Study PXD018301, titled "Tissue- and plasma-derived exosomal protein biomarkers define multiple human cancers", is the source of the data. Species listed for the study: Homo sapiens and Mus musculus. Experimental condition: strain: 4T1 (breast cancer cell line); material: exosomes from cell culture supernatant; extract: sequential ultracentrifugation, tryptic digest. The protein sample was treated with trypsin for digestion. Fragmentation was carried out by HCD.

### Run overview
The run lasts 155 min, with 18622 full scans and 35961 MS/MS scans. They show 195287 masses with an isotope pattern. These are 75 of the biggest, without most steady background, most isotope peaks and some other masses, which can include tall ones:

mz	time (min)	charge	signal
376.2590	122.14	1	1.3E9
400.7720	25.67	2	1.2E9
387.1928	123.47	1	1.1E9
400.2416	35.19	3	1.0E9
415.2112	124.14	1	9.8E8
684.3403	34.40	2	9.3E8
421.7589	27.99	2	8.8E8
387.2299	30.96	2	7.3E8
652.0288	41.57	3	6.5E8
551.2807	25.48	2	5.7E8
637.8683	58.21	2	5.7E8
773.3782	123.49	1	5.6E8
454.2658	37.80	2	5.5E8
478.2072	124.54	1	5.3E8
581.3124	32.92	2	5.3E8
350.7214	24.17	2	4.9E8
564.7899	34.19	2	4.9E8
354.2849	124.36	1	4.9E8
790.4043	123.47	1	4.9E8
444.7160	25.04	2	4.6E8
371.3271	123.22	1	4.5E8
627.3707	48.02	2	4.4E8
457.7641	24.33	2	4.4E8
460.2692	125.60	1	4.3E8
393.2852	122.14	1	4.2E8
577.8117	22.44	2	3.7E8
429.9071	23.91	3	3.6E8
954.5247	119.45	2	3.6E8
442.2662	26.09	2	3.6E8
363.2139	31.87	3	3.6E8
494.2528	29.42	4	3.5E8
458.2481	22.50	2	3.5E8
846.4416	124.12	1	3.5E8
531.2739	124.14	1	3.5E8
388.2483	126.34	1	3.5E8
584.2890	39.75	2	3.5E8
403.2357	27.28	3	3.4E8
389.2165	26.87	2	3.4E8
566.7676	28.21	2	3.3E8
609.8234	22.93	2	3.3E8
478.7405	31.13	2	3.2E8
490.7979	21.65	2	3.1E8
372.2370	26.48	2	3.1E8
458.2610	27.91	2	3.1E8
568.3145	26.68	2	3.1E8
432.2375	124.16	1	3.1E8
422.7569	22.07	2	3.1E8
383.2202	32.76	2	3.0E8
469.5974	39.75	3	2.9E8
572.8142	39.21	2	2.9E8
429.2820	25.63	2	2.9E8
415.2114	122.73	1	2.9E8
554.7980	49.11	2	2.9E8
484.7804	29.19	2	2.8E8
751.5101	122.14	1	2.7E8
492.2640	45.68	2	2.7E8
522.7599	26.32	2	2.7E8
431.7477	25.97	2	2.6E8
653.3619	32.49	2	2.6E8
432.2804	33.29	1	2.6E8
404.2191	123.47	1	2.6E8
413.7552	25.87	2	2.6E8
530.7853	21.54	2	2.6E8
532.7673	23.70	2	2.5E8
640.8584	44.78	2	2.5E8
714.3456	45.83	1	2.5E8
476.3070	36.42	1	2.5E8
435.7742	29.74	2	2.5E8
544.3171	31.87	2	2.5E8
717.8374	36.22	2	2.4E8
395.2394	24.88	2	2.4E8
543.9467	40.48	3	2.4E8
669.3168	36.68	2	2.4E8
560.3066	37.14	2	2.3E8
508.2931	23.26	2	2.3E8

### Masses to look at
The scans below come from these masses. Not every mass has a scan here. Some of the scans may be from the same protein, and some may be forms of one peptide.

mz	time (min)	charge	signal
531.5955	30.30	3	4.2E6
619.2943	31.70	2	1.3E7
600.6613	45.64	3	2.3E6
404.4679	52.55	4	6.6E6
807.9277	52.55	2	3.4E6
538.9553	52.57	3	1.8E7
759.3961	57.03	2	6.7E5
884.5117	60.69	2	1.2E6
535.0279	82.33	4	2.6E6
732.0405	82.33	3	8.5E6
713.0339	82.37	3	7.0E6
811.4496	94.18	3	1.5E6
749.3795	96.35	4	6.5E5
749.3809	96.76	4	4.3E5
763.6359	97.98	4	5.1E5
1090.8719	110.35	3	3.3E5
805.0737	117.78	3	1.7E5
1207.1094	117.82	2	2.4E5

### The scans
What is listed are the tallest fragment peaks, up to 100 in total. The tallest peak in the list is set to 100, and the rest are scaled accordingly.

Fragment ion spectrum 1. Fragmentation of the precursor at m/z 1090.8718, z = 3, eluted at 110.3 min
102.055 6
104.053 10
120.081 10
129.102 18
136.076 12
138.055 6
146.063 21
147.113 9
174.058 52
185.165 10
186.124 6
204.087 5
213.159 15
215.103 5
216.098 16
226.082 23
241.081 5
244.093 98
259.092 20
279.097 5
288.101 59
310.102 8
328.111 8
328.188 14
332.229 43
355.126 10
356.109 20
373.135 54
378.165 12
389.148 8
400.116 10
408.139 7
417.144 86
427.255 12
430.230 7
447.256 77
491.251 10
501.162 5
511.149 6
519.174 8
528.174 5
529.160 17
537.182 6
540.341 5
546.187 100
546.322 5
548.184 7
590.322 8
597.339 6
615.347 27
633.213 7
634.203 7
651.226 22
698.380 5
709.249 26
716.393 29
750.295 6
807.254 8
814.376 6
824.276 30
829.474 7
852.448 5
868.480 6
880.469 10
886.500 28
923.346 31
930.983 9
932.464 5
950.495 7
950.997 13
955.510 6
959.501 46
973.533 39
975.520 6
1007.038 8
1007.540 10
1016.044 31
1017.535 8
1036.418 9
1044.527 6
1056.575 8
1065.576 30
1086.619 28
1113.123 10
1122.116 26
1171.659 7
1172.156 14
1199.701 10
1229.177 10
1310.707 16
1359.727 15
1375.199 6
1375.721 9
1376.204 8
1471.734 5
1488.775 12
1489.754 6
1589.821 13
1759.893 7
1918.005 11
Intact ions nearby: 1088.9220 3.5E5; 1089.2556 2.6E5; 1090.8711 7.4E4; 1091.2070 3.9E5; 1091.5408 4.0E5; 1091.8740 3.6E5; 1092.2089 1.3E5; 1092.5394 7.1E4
First choice: unassigned

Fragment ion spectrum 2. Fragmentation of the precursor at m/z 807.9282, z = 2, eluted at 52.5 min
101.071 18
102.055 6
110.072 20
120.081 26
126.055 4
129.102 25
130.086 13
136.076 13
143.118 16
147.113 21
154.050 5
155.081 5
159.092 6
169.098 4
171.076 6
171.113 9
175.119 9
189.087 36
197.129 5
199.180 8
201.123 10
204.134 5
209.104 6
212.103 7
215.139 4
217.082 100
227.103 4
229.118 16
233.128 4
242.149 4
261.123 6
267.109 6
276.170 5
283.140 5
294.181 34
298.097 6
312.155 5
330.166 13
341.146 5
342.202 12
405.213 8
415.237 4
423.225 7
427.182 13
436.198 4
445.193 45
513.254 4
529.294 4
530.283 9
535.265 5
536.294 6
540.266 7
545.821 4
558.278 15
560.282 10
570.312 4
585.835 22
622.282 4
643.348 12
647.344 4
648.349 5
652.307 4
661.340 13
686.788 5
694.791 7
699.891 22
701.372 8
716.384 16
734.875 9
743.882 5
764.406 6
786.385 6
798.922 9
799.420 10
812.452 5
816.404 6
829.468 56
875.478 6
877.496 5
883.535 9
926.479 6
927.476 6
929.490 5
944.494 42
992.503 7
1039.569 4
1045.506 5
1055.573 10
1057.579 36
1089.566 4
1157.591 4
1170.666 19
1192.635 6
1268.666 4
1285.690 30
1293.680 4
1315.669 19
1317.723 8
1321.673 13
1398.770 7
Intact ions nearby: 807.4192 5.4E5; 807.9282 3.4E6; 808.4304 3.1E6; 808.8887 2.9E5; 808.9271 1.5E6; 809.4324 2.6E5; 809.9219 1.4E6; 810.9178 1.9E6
First choice: SEIDLLDIRHEFK
Conf.: very high, 99%
Labelled peaks: imm. E at 102.055, imm. H at 110.072, imm. F at 120.081, y1-H2O at 129.102, y1-NH3 at 130.086, y1 at 147.113, a2 at 189.087, internal ID-CO at 201.123, b2 at 217.082, internal ID at 229.118, internal HE at 267.109, y2-H2O at 276.170, y2 at 294.181, b3-H2O at 312.155, b3 at 330.166, internal IDL at 342.202, y3-H2O at 405.213, y6 2+ at 415.237, y3 at 423.225, b4-H2O at 427.182, b4 at 445.193, y8 2+ at 529.294, a5 at 530.283, internal IRHE at 536.294, b5-H2O at 540.266, b5 at 558.278, y4 at 560.282, y9 2+ at 585.835, y10 2+ at 643.348, b11 2+ at 661.340, y11 2+ at 699.891, y5 at 716.384, b12 2+ at 734.875, y12 2+ at 764.406, b7 at 786.385, parent-H2O 2+ at 798.922, parent-NH3 2+ at 799.420, y6 at 829.468, y7-H2O at 926.479, y7-NH3 at 927.476, y7 at 944.494, y8-H2O at 1039.569, b9 at 1055.573, y8 at 1057.579, y9 at 1170.666, b10 at 1192.635, y10-NH3 at 1268.666, y10 at 1285.690, a11 at 1293.680, b11 at 1321.673, y11 at 1398.770

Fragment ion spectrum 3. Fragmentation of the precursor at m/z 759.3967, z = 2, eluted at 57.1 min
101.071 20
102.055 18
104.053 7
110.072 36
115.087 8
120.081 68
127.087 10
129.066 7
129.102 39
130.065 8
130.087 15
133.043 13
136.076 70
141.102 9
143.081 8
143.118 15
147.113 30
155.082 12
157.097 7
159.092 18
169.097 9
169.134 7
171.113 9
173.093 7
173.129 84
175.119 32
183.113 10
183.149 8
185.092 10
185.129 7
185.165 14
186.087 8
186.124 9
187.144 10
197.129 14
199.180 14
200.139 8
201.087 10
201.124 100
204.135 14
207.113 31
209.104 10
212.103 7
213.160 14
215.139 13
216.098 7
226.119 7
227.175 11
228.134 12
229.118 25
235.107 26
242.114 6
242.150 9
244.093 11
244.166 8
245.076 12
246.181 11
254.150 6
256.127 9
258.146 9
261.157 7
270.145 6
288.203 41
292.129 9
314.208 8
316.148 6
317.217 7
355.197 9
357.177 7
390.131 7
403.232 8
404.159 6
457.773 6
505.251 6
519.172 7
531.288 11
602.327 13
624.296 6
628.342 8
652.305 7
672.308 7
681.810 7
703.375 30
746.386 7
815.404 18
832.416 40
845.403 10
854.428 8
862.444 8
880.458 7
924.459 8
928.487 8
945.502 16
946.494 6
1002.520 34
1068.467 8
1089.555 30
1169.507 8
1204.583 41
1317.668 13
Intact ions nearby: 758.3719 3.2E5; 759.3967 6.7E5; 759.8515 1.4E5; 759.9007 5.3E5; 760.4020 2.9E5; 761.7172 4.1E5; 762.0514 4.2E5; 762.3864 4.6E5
First choice: SLLDSGLETAQDLR
Conf.: very high, 99%
Labelled peaks: imm. Q at 101.071, imm. E at 102.055, a2 at 173.129, y1 at 175.119, b2-H2O at 183.113, b2 at 201.124, internal SGL at 258.146, y2 at 288.203, b3 at 314.208, internal LDS at 316.148, internal QDL at 357.177, y3 at 403.232, y4 at 531.288, y5 at 602.327, y6 at 703.375, y7 at 832.416, y8 at 945.502, y9 at 1002.520, y10 at 1089.555, y11 at 1204.583, y12 at 1317.668

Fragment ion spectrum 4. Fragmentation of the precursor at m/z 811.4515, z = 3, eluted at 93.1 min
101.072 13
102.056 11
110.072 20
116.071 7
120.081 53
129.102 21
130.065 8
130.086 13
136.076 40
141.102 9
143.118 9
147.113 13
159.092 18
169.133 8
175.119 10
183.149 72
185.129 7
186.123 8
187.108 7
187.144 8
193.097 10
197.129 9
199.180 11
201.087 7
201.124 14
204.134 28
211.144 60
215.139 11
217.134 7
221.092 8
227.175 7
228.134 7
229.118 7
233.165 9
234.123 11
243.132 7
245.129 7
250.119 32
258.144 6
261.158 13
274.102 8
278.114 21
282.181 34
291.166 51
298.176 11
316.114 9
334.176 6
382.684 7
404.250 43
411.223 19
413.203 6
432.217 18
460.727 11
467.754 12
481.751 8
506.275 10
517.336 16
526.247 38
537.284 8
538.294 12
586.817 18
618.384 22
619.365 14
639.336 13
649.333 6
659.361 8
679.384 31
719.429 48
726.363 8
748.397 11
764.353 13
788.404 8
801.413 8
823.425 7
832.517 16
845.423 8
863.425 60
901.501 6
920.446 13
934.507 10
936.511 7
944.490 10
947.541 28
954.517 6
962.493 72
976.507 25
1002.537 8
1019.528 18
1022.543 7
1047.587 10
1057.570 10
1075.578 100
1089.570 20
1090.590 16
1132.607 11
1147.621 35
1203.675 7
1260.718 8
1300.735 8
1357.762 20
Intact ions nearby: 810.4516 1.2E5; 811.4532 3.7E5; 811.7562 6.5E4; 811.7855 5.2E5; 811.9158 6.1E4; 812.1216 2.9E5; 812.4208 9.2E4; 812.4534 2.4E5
First choice: unidentified

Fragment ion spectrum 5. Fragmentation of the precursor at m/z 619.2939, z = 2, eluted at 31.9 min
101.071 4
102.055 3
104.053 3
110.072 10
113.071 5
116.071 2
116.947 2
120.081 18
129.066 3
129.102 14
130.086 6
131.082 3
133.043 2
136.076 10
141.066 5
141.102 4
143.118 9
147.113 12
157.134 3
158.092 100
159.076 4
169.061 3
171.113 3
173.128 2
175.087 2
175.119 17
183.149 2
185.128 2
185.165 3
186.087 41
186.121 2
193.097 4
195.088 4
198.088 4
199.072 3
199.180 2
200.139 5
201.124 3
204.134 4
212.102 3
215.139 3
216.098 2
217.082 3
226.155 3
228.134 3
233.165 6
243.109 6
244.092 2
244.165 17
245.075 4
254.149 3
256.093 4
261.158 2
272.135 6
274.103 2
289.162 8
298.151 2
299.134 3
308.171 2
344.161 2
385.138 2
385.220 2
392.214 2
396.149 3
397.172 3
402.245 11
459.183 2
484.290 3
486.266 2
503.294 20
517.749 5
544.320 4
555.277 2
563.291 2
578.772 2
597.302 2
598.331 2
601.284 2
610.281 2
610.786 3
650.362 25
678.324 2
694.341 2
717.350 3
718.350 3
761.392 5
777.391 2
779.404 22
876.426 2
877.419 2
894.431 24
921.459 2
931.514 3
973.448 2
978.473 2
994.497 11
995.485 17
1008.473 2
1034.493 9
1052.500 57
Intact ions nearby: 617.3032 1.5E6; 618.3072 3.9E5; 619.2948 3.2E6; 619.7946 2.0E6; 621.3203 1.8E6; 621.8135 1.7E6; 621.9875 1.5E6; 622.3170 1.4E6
First choice: [Carbamidomethyl]-GAGTDEFTLNR
Conf.: moderate, 70%
Labelled peaks: internal AG-CO at 101.071, imm. E at 102.055, imm. F at 120.081, internal AG at 129.066, internal GT-CO at 131.082, internal GT-H2O at 141.066, a2 at 158.092, internal GT at 159.076, y1 at 175.119, b2 at 186.087, internal TD-H2O at 199.072, internal LN-CO at 200.139, internal TL at 215.139, internal TD at 217.082, internal LN at 228.134, b3 at 243.109, internal DE at 245.075, internal GTD-H2O at 256.093, y2-NH3 at 272.135, internal GTD at 274.103, y2 at 289.162, y3-NH3 at 385.220, y3 at 402.245, b5 at 459.183, y4-NH3 at 486.266, y4 at 503.294, y9-H2O 2+ at 517.749, parent-NH3 2+ at 610.786, y5 at 650.362, y6-H2O at 761.392, y6 at 779.404, y7-H2O at 876.426, y7 at 894.431, y8 at 995.485, y9-H2O at 1034.493, y9 at 1052.500

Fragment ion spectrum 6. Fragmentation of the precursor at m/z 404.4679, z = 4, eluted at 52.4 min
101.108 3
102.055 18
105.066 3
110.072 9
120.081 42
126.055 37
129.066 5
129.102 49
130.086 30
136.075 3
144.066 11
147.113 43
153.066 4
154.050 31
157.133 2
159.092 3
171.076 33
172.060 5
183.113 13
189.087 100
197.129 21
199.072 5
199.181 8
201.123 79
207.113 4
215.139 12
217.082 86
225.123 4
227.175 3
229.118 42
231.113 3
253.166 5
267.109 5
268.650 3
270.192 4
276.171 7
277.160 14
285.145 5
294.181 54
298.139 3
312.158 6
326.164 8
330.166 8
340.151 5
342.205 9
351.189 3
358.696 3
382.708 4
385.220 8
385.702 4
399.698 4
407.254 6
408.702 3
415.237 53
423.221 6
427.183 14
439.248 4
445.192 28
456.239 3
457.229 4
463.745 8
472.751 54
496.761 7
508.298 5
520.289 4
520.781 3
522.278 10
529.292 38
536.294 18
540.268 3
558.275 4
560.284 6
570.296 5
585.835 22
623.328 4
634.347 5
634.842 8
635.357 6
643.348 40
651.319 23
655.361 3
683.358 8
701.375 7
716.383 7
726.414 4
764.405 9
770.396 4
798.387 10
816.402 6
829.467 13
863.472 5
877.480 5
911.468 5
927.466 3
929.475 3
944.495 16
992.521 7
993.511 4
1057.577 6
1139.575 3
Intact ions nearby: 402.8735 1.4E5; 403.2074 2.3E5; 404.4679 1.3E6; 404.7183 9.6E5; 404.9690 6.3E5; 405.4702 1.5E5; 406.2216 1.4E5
The same neutral mass as scan 2, in a different charge state and at about the same time. Shared peaks include that scan's y6, y6 2+, y7, y8, y8 2+, y9 2+, y10 2+ and y12 2+.
First choice: SEIDLLDIRHEFK
Conf.: very high, 99%
Labelled peaks: imm. K at 101.108, imm. E at 102.055, imm. H at 110.072, imm. F at 120.081, y1-H2O at 129.102, y1-NH3 at 130.086, y1 at 147.113, a2 at 189.087, b2-H2O at 199.072, internal LL-CO at 199.181, internal ID-CO at 201.123, b2 at 217.082, internal LL at 227.175, internal ID at 229.118, internal HE at 267.109, internal IR at 270.192, y2-H2O at 276.171, y6 3+ at 277.160, y2 at 294.181, b3-H2O at 312.158, b3 at 330.166, y5 2+ at 358.696, y12 4+ at 382.708, internal DIR at 385.220, y6 2+ at 415.237, y3 at 423.221, b4-H2O at 427.183, b4 at 445.192, internal DLLD at 457.229, y7-H2O 2+ at 463.745, y7 2+ at 472.751, y8-H2O 2+ at 520.289, y8-NH3 2+ at 520.781, internal DIRH at 522.278, y8 2+ at 529.292, internal IRHE at 536.294, b5-H2O at 540.268, b5 at 558.275, y4 at 560.284, y9 2+ at 585.835, y10-H2O 2+ at 634.347, y10 2+ at 643.348, y5 at 716.383, y12 2+ at 764.405, y6 at 829.467, y7-NH3 at 927.466, y7 at 944.495, y8 at 1057.577

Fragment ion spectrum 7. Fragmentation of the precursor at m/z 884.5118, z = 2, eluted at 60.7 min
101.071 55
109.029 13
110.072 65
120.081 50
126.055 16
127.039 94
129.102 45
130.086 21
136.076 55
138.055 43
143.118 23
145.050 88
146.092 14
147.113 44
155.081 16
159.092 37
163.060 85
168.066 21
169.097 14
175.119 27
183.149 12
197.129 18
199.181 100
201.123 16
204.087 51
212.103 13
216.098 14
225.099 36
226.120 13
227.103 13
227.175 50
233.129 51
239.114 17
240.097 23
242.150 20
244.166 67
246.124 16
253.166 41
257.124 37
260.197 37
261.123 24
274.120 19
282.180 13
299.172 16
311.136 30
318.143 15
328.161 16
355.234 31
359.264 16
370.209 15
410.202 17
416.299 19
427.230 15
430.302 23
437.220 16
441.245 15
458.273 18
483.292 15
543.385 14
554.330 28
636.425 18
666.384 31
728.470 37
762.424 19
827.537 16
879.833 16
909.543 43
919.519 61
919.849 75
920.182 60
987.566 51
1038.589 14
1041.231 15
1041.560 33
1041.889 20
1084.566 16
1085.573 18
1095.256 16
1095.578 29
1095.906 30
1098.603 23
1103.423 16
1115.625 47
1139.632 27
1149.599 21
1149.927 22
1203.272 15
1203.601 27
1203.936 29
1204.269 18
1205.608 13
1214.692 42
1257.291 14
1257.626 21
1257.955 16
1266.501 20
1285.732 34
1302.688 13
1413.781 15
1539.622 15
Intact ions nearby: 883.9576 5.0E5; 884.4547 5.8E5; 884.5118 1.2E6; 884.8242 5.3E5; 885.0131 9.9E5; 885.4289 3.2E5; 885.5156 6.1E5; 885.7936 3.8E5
First choice: IIQQAVQC[Carbamidomethyl]VGQLAVLK
Conf.: very high, 99%
Labelled peaks: imm. Q at 101.071, y1-H2O at 129.102, y1-NH3 at 130.086, y1 at 147.113, a2 at 199.181, b2 at 227.175, y2 at 260.197, internal QAV at 299.172, internal QQA at 328.161, b3 at 355.234, y3 at 359.264, internal IQQ at 370.209, internal QQAV at 427.230, y4 at 430.302, internal IQQA at 441.245, b4 at 483.292, y5 at 543.385, b5 at 554.330, y7 at 728.470, y8 at 827.537, y9 at 987.566, y10-NH3 at 1098.603, y10 at 1115.625, y11 at 1214.692, y12 at 1285.732, y13 at 1413.781

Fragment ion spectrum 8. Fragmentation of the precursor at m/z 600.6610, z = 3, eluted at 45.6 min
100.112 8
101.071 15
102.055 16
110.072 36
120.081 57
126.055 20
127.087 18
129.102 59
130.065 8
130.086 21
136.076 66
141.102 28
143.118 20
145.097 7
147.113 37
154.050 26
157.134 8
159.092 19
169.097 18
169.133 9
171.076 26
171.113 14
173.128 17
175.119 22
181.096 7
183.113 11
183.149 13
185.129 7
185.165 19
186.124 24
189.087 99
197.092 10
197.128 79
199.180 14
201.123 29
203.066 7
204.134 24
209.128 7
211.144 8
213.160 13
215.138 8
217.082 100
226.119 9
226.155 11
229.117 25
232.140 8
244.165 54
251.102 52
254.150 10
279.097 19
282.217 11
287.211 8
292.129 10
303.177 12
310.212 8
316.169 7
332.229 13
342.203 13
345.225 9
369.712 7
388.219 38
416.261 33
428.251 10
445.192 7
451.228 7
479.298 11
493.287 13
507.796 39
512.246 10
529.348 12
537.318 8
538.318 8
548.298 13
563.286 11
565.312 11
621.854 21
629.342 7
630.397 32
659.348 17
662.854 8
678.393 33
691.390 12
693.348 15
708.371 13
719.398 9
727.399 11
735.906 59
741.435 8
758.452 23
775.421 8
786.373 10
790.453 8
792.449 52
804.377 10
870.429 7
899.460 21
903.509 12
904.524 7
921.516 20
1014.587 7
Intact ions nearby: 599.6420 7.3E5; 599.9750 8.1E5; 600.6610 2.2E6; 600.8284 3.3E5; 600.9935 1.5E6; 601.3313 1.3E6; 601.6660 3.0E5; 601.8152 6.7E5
Compared with scan 6, the neutral mass is about 185.12 Da heavier. The peaks in common include that scan's b2, b4 and y1. Moved by the same mass, divided by the ion's charge: that scan's y2 to 479.298 (y3 here), y6 to 1014.587 (y7 here), y6 2+ to 507.796 (y7 2+ here), y7 2+ to 565.312 (y8 2+ here), y8 2+ to 621.854 (y9 2+ here).
First choice: SEIDLLDIRHEFK[Carbamidomethyl]K
Conf.: moderate, 75%
Labelled peaks: imm. E at 102.055, imm. H at 110.072, imm. F at 120.081, y1-H2O at 129.102, y1-NH3 at 130.086, y1 at 147.113, a2 at 189.087, b2 at 217.082, y2 at 332.229, internal IDL at 342.203, b4 at 445.192, y3 at 479.298, y7 2+ at 507.796, y8 2+ at 565.312, y9 2+ at 621.854, y10 2+ at 678.393, y11 2+ at 735.906, y12 2+ at 792.449, y7 at 1014.587

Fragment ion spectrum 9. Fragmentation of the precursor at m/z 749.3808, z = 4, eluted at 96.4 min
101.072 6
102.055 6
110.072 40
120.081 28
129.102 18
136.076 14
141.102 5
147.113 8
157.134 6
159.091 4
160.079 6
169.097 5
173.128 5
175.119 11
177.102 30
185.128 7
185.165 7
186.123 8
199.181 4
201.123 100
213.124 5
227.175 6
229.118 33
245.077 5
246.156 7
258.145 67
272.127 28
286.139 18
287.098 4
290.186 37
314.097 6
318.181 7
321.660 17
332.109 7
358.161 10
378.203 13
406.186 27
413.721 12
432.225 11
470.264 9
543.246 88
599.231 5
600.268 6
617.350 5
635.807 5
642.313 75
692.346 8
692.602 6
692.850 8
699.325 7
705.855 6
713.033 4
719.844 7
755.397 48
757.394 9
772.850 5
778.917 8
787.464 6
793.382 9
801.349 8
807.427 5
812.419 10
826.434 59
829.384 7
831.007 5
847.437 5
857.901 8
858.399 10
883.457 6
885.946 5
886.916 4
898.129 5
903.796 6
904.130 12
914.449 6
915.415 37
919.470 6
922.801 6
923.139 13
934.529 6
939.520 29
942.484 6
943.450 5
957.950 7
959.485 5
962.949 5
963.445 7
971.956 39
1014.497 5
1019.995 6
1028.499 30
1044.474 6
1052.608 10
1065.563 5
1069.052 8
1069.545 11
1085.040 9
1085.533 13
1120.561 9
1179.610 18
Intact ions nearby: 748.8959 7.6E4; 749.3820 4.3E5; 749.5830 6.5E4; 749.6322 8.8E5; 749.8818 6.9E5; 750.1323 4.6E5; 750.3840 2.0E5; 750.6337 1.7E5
First choice: DIED[Carbamidomethyl]SIKGELSGHFEDLLLAIVHC[Carbamidomethyl]AR
Conf.: low, 40%
Close rivals: DIEDSIK[Carbamidomethyl]GELSGHFEDLLLAIVHC[Carbamidomethyl]AR (very low, 10%); [Carbamidomethyl]-DIEDSIKGELSGHFEDLLLAIVHC[Carbamidomethyl]AR (very low, 10%); D[Carbamidomethyl]IEDSIKGELSGHFEDLLLAIVHC[Carbamidomethyl]AR (very low, 5%)
Labelled peaks, taking the likeliest candidate: imm. E at 102.055, imm. H at 110.072, imm. F at 120.081, internal LA-CO at 157.134, y1 at 175.119, internal LA at 185.128, internal KG at 186.123, internal LL-CO at 199.181, a2 at 201.123, internal LL at 227.175, b2 at 229.118, internal ED at 245.077, y2 at 246.156, internal LSG at 258.145, y4 2+ at 272.127, y5 2+ at 321.660, b3 at 358.161, y6 2+ at 378.203, y3 at 406.186, y7 2+ at 413.721, y8 2+ at 470.264, y4 at 543.246, b5-H2O at 599.231, y5 at 642.313, y19 3+ at 713.033, b13 2+ at 719.844, y6 at 755.397, y13 2+ at 778.917, b14 2+ at 793.382, y7 at 826.434, b15 2+ at 857.901, b15 2+ 13C at 858.399, b16 2+ at 915.415, y16 2+ at 919.470, y24 3+ at 922.801, y24 3+ 13C at 923.139, y8 at 939.520, b17-H2O 2+ at 962.949, b17-NH3 2+ at 963.445, b17 2+ at 971.956, b18 2+ at 1028.499, b9 at 1044.474, y9 at 1052.608, y19 2+ at 1069.052, y19 2+ 13C at 1069.545, b19 2+ at 1085.040, b19 2+ 13C at 1085.533, b20 2+ at 1120.561

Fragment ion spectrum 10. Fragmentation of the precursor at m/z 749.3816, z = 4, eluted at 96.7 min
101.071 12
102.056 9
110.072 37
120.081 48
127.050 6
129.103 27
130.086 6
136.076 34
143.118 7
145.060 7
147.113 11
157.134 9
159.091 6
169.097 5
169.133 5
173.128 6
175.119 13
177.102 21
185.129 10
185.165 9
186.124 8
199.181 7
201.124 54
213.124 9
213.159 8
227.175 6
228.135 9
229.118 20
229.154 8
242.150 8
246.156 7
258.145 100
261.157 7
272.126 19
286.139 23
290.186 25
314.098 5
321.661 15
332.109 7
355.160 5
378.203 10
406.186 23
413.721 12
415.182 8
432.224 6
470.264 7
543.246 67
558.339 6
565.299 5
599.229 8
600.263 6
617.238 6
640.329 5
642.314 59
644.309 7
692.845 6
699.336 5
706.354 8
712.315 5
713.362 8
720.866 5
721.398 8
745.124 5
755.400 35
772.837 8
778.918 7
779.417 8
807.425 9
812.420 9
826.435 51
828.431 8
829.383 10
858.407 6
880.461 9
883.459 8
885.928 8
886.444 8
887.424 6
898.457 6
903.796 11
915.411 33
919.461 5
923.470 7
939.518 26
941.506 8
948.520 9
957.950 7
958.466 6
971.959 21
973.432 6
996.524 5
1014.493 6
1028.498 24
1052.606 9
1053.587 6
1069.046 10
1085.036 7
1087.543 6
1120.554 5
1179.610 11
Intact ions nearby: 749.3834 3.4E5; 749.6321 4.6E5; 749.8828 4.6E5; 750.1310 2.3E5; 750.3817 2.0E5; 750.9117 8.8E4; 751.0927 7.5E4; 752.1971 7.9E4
First choice: [Carbamidomethyl]-DIEDSIKGELSGHFEDLLLAIVHC[Carbamidomethyl]AR
Conf.: low, 55%
Close rivals: D[Carbamidomethyl]IEDSIKGELSGHFEDLLLAIVHC[Carbamidomethyl]AR (very low, 10%); DIE[Carbamidomethyl]DSIKGELSGHFEDLLLAIVHC[Carbamidomethyl]AR (very low, 10%)
Labelled peaks, taking the likeliest candidate: imm. E at 102.056, imm. H at 110.072, imm. F at 120.081, a1 at 145.060, internal LA-CO at 157.134, internal SI-CO at 173.128, y1 at 175.119, internal LA at 185.129, internal IV-CO at 185.165, internal KG at 186.124, internal LL-CO at 199.181, internal SI at 201.124, internal IV at 213.159, internal LL at 227.175, internal DL at 229.118, y2 at 246.156, a2 at 258.145, y4 2+ at 272.126, b2 at 286.139, internal EDS-H2O at 314.098, y5 2+ at 321.661, internal EDS at 332.109, y6 2+ at 378.203, y3 at 406.186, y7 2+ at 413.721, b3 at 415.182, y8 2+ at 470.264, y4 at 543.246, y14 3+ at 565.299, b5-H2O at 599.229, b5 at 617.238, y5 at 642.314, b6-H2O at 712.315, parent-NH3 4+ at 745.124, y6 at 755.400, y13 2+ at 778.918, y13 2+ 13C at 779.417, y7 at 826.435, y24 3+ at 903.796, b16 2+ at 915.411, y8 at 939.518, b17 2+ at 971.959, b18 2+ at 1028.498, y9 at 1052.606, y19 2+ at 1069.046, b19 2+ at 1085.036, b20 2+ at 1120.554

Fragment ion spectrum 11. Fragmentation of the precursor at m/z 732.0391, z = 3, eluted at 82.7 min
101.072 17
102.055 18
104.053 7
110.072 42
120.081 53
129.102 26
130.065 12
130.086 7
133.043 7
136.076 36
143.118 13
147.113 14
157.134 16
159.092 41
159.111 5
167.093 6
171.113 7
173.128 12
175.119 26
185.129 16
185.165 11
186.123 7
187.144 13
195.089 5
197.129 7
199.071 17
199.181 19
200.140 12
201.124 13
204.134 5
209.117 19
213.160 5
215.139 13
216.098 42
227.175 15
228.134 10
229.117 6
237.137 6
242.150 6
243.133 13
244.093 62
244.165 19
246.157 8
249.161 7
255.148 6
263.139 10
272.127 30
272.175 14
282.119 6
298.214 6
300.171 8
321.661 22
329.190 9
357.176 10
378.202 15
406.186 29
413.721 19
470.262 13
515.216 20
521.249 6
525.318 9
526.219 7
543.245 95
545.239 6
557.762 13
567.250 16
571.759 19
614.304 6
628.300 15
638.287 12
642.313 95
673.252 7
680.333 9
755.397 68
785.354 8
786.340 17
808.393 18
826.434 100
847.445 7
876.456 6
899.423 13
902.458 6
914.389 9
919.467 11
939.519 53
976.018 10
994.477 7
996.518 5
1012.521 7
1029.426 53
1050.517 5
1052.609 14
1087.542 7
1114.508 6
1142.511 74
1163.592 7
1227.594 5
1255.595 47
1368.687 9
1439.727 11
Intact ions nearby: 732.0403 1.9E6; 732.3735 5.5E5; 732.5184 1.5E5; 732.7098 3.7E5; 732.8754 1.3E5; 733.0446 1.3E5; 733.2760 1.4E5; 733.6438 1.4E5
First choice: GE[Carbamidomethyl]LSGHFEDLLLAIVHC[Carbamidomethyl]AR
Conf.: low, 55%
Close rivals: [Carbamidomethyl]-GELSGHFEDLLLAIVHC[Carbamidomethyl]AR (very low, 15%)
Labelled peaks, taking the likeliest candidate: imm. E at 102.055, imm. H at 110.072, imm. F at 120.081, imm. C(cam) at 133.043, internal LA-CO at 157.134, internal GH-CO at 167.093, internal LS-CO at 173.128, y1 at 175.119, internal LA at 185.129, internal IV-CO at 185.165, internal GH at 195.089, internal LL-CO at 199.181, internal LS at 201.124, internal IV at 213.160, a2 at 216.098, internal LL at 227.175, internal DL at 229.117, b2 at 244.093, y2 at 246.157, y4 2+ at 272.127, internal SGH at 282.119, internal LLA at 298.214, y5 2+ at 321.661, b3 at 357.176, y6 2+ at 378.202, y3 at 406.186, y7 2+ at 413.721, y8 2+ at 470.262, b9 2+ at 515.216, y4-NH3 at 526.219, y4 at 543.245, b10 2+ at 571.759, b11 2+ at 628.300, b6 at 638.287, y5 at 642.313, y6 at 755.397, b7 at 785.354, y7 at 826.434, y14 2+ at 847.445, y16 2+ at 919.467, y8 at 939.519, y17 2+ at 976.018, b9 at 1029.426, y9 at 1052.609, a10 at 1114.508, b10 at 1142.511, a11 at 1227.594, b11 at 1255.595, b12 at 1368.687, b13 at 1439.727

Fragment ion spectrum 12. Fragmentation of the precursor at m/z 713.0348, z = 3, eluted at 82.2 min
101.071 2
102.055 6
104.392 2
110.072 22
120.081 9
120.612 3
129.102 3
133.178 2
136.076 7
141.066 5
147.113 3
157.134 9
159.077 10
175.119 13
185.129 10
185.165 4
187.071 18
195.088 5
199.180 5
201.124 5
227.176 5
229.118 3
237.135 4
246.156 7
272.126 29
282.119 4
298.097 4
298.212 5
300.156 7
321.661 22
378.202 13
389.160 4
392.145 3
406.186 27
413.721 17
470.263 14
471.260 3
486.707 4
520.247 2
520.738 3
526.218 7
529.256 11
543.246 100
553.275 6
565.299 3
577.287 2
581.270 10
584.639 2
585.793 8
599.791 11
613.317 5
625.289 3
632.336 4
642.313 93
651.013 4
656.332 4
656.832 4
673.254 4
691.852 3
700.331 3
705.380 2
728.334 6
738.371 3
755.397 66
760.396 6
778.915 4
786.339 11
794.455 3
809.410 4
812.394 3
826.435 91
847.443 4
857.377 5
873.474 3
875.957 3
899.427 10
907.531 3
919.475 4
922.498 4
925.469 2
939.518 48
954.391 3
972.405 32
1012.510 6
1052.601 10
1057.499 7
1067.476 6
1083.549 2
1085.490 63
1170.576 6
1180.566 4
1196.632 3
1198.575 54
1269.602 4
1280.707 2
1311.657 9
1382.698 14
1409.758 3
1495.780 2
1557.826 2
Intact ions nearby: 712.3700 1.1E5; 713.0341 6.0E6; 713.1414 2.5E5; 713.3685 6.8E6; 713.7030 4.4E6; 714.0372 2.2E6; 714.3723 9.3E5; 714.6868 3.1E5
First choice: GELSGHFEDLLLAIVHC[Carbamidomethyl]AR
Conf.: very high, 99%
Labelled peaks: imm. E at 102.055, imm. H at 110.072, imm. F at 120.081, internal LA-CO at 157.134, a2 at 159.077, y1 at 175.119, internal LA at 185.129, b2 at 187.071, internal GH at 195.088, internal LL-CO at 199.180, internal LS at 201.124, internal LL at 227.176, internal DL at 229.118, internal VH at 237.135, y2 at 246.156, y4 2+ at 272.126, internal SGH at 282.119, internal HC[Carbamidomethyl] at 298.097, internal LLA at 298.212, b3 at 300.156, y5 2+ at 321.661, y6 2+ at 378.202, y3-NH3 at 389.160, internal FED at 392.145, y3 at 406.186, y7 2+ at 413.721, y8 2+ at 470.263, b9 2+ at 486.707, y4-NH3 at 526.218, y4 at 543.246, a6 at 553.275, b6 at 581.270, b11 2+ at 599.791, y16 3+ at 613.317, y5-NH3 at 625.289, y5 at 642.313, y17 3+ at 651.013, b12 2+ at 656.332, b12 2+ 13C at 656.832, b13 2+ at 691.852, y12 2+ at 705.380, b7 at 728.334, y6-NH3 at 738.371, y6 at 755.397, y13 2+ at 778.915, y7-NH3 at 809.410, y7 at 826.435, y14 2+ at 847.443, b8 at 857.377, y15 2+ at 875.957, y16 2+ at 919.475, y8-NH3 at 922.498, y8 at 939.518, b9-H2O at 954.391, b9 at 972.405, y9 at 1052.601, a10 at 1057.499, b10-H2O at 1067.476, b10 at 1085.490, a11 at 1170.576, b11-H2O at 1180.566, b11 at 1198.575, y11 at 1280.707, b12 at 1311.657, b13 at 1382.698, y12 at 1409.758, b14 at 1495.780

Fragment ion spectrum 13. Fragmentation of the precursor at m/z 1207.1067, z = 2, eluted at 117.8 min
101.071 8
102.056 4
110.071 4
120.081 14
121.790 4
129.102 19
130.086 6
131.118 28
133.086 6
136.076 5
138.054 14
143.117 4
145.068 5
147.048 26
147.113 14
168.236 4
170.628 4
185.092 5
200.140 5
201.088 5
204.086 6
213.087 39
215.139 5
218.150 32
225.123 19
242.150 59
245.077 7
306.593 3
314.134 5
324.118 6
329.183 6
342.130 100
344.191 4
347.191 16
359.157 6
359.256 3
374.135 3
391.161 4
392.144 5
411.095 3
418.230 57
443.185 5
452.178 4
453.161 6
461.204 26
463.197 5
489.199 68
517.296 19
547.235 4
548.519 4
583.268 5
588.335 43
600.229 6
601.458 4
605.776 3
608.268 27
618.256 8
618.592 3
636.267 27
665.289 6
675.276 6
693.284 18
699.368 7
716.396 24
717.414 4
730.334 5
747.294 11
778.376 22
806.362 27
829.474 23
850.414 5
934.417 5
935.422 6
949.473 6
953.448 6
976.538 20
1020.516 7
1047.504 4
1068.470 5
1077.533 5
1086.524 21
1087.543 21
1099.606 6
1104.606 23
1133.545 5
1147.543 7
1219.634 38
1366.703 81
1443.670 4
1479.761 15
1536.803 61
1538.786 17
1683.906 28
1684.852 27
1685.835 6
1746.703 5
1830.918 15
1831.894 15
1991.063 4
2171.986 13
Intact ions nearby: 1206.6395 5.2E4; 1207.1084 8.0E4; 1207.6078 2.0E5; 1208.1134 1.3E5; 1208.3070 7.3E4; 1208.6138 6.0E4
First choice: IQPDEFFGIFDQFLQAVAEAK
Conf.: very high, 99%
Labelled peaks: imm. Q at 101.071, imm. E at 102.056, imm. F at 120.081, y1-H2O at 129.102, y1-NH3 at 130.086, y1 at 147.113, internal PD-CO at 185.092, y2-H2O at 200.140, internal AE at 201.088, internal PD at 213.087, y2 at 218.150, b2-NH3 at 225.123, b2 at 242.150, internal DE at 245.077, internal PDE-H2O at 324.118, y3-H2O at 329.183, internal PDE at 342.130, y3 at 347.191, internal DEF-H2O at 374.135, internal FDQ at 391.161, internal DEF at 392.144, y4 at 418.230, internal PDEF at 489.199, y5 at 517.296, b5 at 583.268, y6 at 588.335, internal PDEFF at 636.267, internal PDEFFG at 693.284, y7-NH3 at 699.368, y7 at 716.396, b6 at 730.334, y8 at 829.474, b8 at 934.417, y9 at 976.538, b9 at 1047.504, y19-H2O 2+ at 1077.533, y19 2+ at 1086.524, y10 at 1104.606, y11 at 1219.634, y12 at 1366.703, y13 at 1479.761, y14 at 1536.803, y15 at 1683.906, y16 at 1830.918

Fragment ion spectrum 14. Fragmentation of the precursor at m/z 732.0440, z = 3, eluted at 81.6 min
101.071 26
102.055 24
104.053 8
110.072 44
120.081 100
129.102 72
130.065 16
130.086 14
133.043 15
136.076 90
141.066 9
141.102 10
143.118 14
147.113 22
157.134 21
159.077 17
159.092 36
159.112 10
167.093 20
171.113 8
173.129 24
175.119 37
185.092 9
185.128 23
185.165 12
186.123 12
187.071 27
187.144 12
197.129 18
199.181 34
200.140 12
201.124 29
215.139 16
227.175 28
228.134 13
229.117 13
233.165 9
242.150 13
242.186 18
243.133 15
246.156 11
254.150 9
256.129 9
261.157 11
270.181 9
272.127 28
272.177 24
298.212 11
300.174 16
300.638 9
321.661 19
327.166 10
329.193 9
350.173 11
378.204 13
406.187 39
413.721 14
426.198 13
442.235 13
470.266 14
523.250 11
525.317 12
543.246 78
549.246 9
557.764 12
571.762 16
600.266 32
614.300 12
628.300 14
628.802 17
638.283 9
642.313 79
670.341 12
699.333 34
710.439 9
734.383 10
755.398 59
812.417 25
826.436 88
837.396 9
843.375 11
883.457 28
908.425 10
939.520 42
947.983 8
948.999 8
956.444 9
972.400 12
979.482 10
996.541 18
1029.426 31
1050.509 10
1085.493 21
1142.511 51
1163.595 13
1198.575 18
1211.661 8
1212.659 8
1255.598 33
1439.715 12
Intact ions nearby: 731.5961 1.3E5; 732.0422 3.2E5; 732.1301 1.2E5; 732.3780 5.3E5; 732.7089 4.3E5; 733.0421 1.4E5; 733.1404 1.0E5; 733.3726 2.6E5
Compared with scan 12, this peptide measures about 57.03 Da heavier. The peaks in common include scan 12's y5, y5 2+, y6, y6 2+, y7, y7 2+, y8 and y8 2+. Shifted by that mass, divided by the ion's charge: scan 12's b6 to 638.283, b9 to 1029.426, b10 to 1142.511, b11 to 1255.598, b11 2+ to 628.300.
First choice: GELSGH[Carbamidomethyl]FEDLLLAIVHC[Carbamidomethyl]AR
Conf.: moderate, 65%
Labelled peaks: imm. E at 102.055, imm. H at 110.072, imm. F at 120.081, imm. C(cam) at 133.043, internal LA-CO at 157.134, a2 at 159.077, internal LS-CO at 173.129, y1 at 175.119, internal LA at 185.128, b2 at 187.071, internal LL-CO at 199.181, internal LS at 201.124, internal EL-CO at 215.139, internal LL at 227.175, internal DL at 229.117, internal EL at 243.133, y2 at 246.156, y4 2+ at 272.127, internal LLA at 298.212, y5 2+ at 321.661, y6 2+ at 378.204, y3 at 406.187, y7 2+ at 413.721, b5-H2O at 426.198, y8 2+ at 470.266, y4 at 543.246, b10 2+ at 571.762, b11 2+ at 628.300, b11 2+ 13C at 628.802, b6 at 638.283, y5 at 642.313, y6 at 755.398, y7 at 826.436, y8 at 939.520, y16 2+ at 947.983, b9 at 1029.426, b10 at 1142.511, b11 at 1255.598, b13 at 1439.715

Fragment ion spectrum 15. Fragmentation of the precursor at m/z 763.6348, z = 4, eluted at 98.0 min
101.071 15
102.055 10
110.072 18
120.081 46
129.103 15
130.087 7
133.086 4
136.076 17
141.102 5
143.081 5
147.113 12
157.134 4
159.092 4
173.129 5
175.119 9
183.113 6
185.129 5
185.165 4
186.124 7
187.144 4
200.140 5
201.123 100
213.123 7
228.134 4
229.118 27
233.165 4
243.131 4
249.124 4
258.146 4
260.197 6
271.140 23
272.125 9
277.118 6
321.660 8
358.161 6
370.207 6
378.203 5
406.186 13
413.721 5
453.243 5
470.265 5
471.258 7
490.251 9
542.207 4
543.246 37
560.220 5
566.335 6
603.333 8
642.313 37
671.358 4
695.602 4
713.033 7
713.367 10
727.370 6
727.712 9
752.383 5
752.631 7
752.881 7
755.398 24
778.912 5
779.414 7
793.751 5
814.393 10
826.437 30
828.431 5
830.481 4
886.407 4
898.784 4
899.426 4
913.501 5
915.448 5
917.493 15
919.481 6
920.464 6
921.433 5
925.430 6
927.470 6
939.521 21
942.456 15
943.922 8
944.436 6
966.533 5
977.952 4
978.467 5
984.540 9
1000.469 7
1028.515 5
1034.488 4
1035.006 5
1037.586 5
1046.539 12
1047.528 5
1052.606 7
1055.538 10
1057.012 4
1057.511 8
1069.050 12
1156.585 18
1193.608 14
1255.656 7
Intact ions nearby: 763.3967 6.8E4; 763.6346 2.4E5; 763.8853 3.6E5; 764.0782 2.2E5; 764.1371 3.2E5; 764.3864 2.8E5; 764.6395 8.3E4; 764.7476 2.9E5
Relative to scan 12, this peptide measures about 914.43 Da heavier. The peaks in common include that scan's y6 2+, y7, y7 2+, y8, y8 2+, y9, y13 2+ and y16 2+. Moved by the same mass, divided by the ion's charge: that scan's b9 2+ to 943.922 (b16 2+ here), b11 2+ to 1057.012 (b18 2+ here).
First choice: DIEDSIK[Glutaryl]GELSGHFEDLLLAIVHC[Carbamidomethyl]AR
Conf.: moderate, 75%
Labelled peaks: imm. E at 102.055, imm. H at 110.072, imm. F at 120.081, internal LA-CO at 157.134, y1 at 175.119, internal LA at 185.129, a2 at 201.123, b2 at 229.118, internal FE-CO at 249.124, internal LSG at 258.146, y4 2+ at 272.125, internal FE at 277.118, y5 2+ at 321.660, b3 at 358.161, y6 2+ at 378.203, y3 at 406.186, y7 2+ at 413.721, y8 2+ at 470.265, b5-H2O at 542.207, y4 at 543.246, b5 at 560.220, y5 at 642.313, y19 3+ at 713.033, y19 3+ 13C at 713.367, y6 at 755.398, y13 2+ at 778.912, y13 2+ 13C at 779.414, y20 3+ at 793.751, y7 at 826.437, b15 2+ at 886.407, y23 3+ at 898.784, y16 2+ at 919.481, y8 at 939.521, b16 2+ at 943.922, b17 2+ at 1000.469, y9 at 1052.606, b18 2+ at 1057.012, b18 2+ 13C at 1057.511, y19 2+ at 1069.050

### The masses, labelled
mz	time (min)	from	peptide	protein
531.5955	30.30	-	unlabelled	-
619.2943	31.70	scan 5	[Carbamidomethyl]-GAGTDEFTLNR (uncertain)	Anxa3, if the peptide is right
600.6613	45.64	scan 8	SEIDLLDIRHEFK[Carbamidomethyl]K (uncertain)	Anxa3, if the peptide is right
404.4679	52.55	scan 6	SEIDLLDIRHEFK	Anxa3
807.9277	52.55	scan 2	SEIDLLDIRHEFK	Anxa3
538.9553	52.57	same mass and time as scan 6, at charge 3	SEIDLLDIRHEFK	Anxa3
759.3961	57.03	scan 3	SLLDSGLETAQDLR	Kif14
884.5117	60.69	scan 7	IIQQAVQC[Carbamidomethyl]VGQLAVLK	Kif14
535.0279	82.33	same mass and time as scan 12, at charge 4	GELSGHFEDLLLAIVHC[Carbamidomethyl]AR	Anxa3
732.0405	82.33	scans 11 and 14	GELSGH[Carbamidomethyl]FEDLLLAIVHC[Carbamidomethyl]AR (uncertain)	Anxa3, if the peptide is right
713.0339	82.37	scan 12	GELSGHFEDLLLAIVHC[Carbamidomethyl]AR	Anxa3
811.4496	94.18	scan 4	unlabelled	-
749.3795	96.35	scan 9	DIED[Carbamidomethyl]SIKGELSGHFEDLLLAIVHC[Carbamidomethyl]AR (only a guess)	Anxa3, if the peptide is right
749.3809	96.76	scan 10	[Carbamidomethyl]-DIEDSIKGELSGHFEDLLLAIVHC[Carbamidomethyl]AR (uncertain)	Anxa3, if the peptide is right
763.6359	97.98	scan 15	DIEDSIK[Glutaryl]GELSGHFEDLLLAIVHC[Carbamidomethyl]AR (uncertain)	Anxa3, if the peptide is right
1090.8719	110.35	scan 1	unlabelled	-
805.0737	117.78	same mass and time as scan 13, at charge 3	IQPDEFFGIFDQFLQAVAEAK	Daam1
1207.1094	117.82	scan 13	IQPDEFFGIFDQFLQAVAEAK	Daam1

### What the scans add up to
- Scans 2, 6 and 12: 2 peptides of Annexin A3 (Anxa3, O35639). These scans cover residues 230-248 and 280-292 of its 323 residues. Scans 5, 8, 9, 10, 11, 14 and 15 may belong here too.
- Scans 3 and 7: 2 peptides of Kinesin-like protein KIF14 (Kif14, L0N7N1). These scans cover residues 1410-1425 and 1458-1471 of its 1674 residues.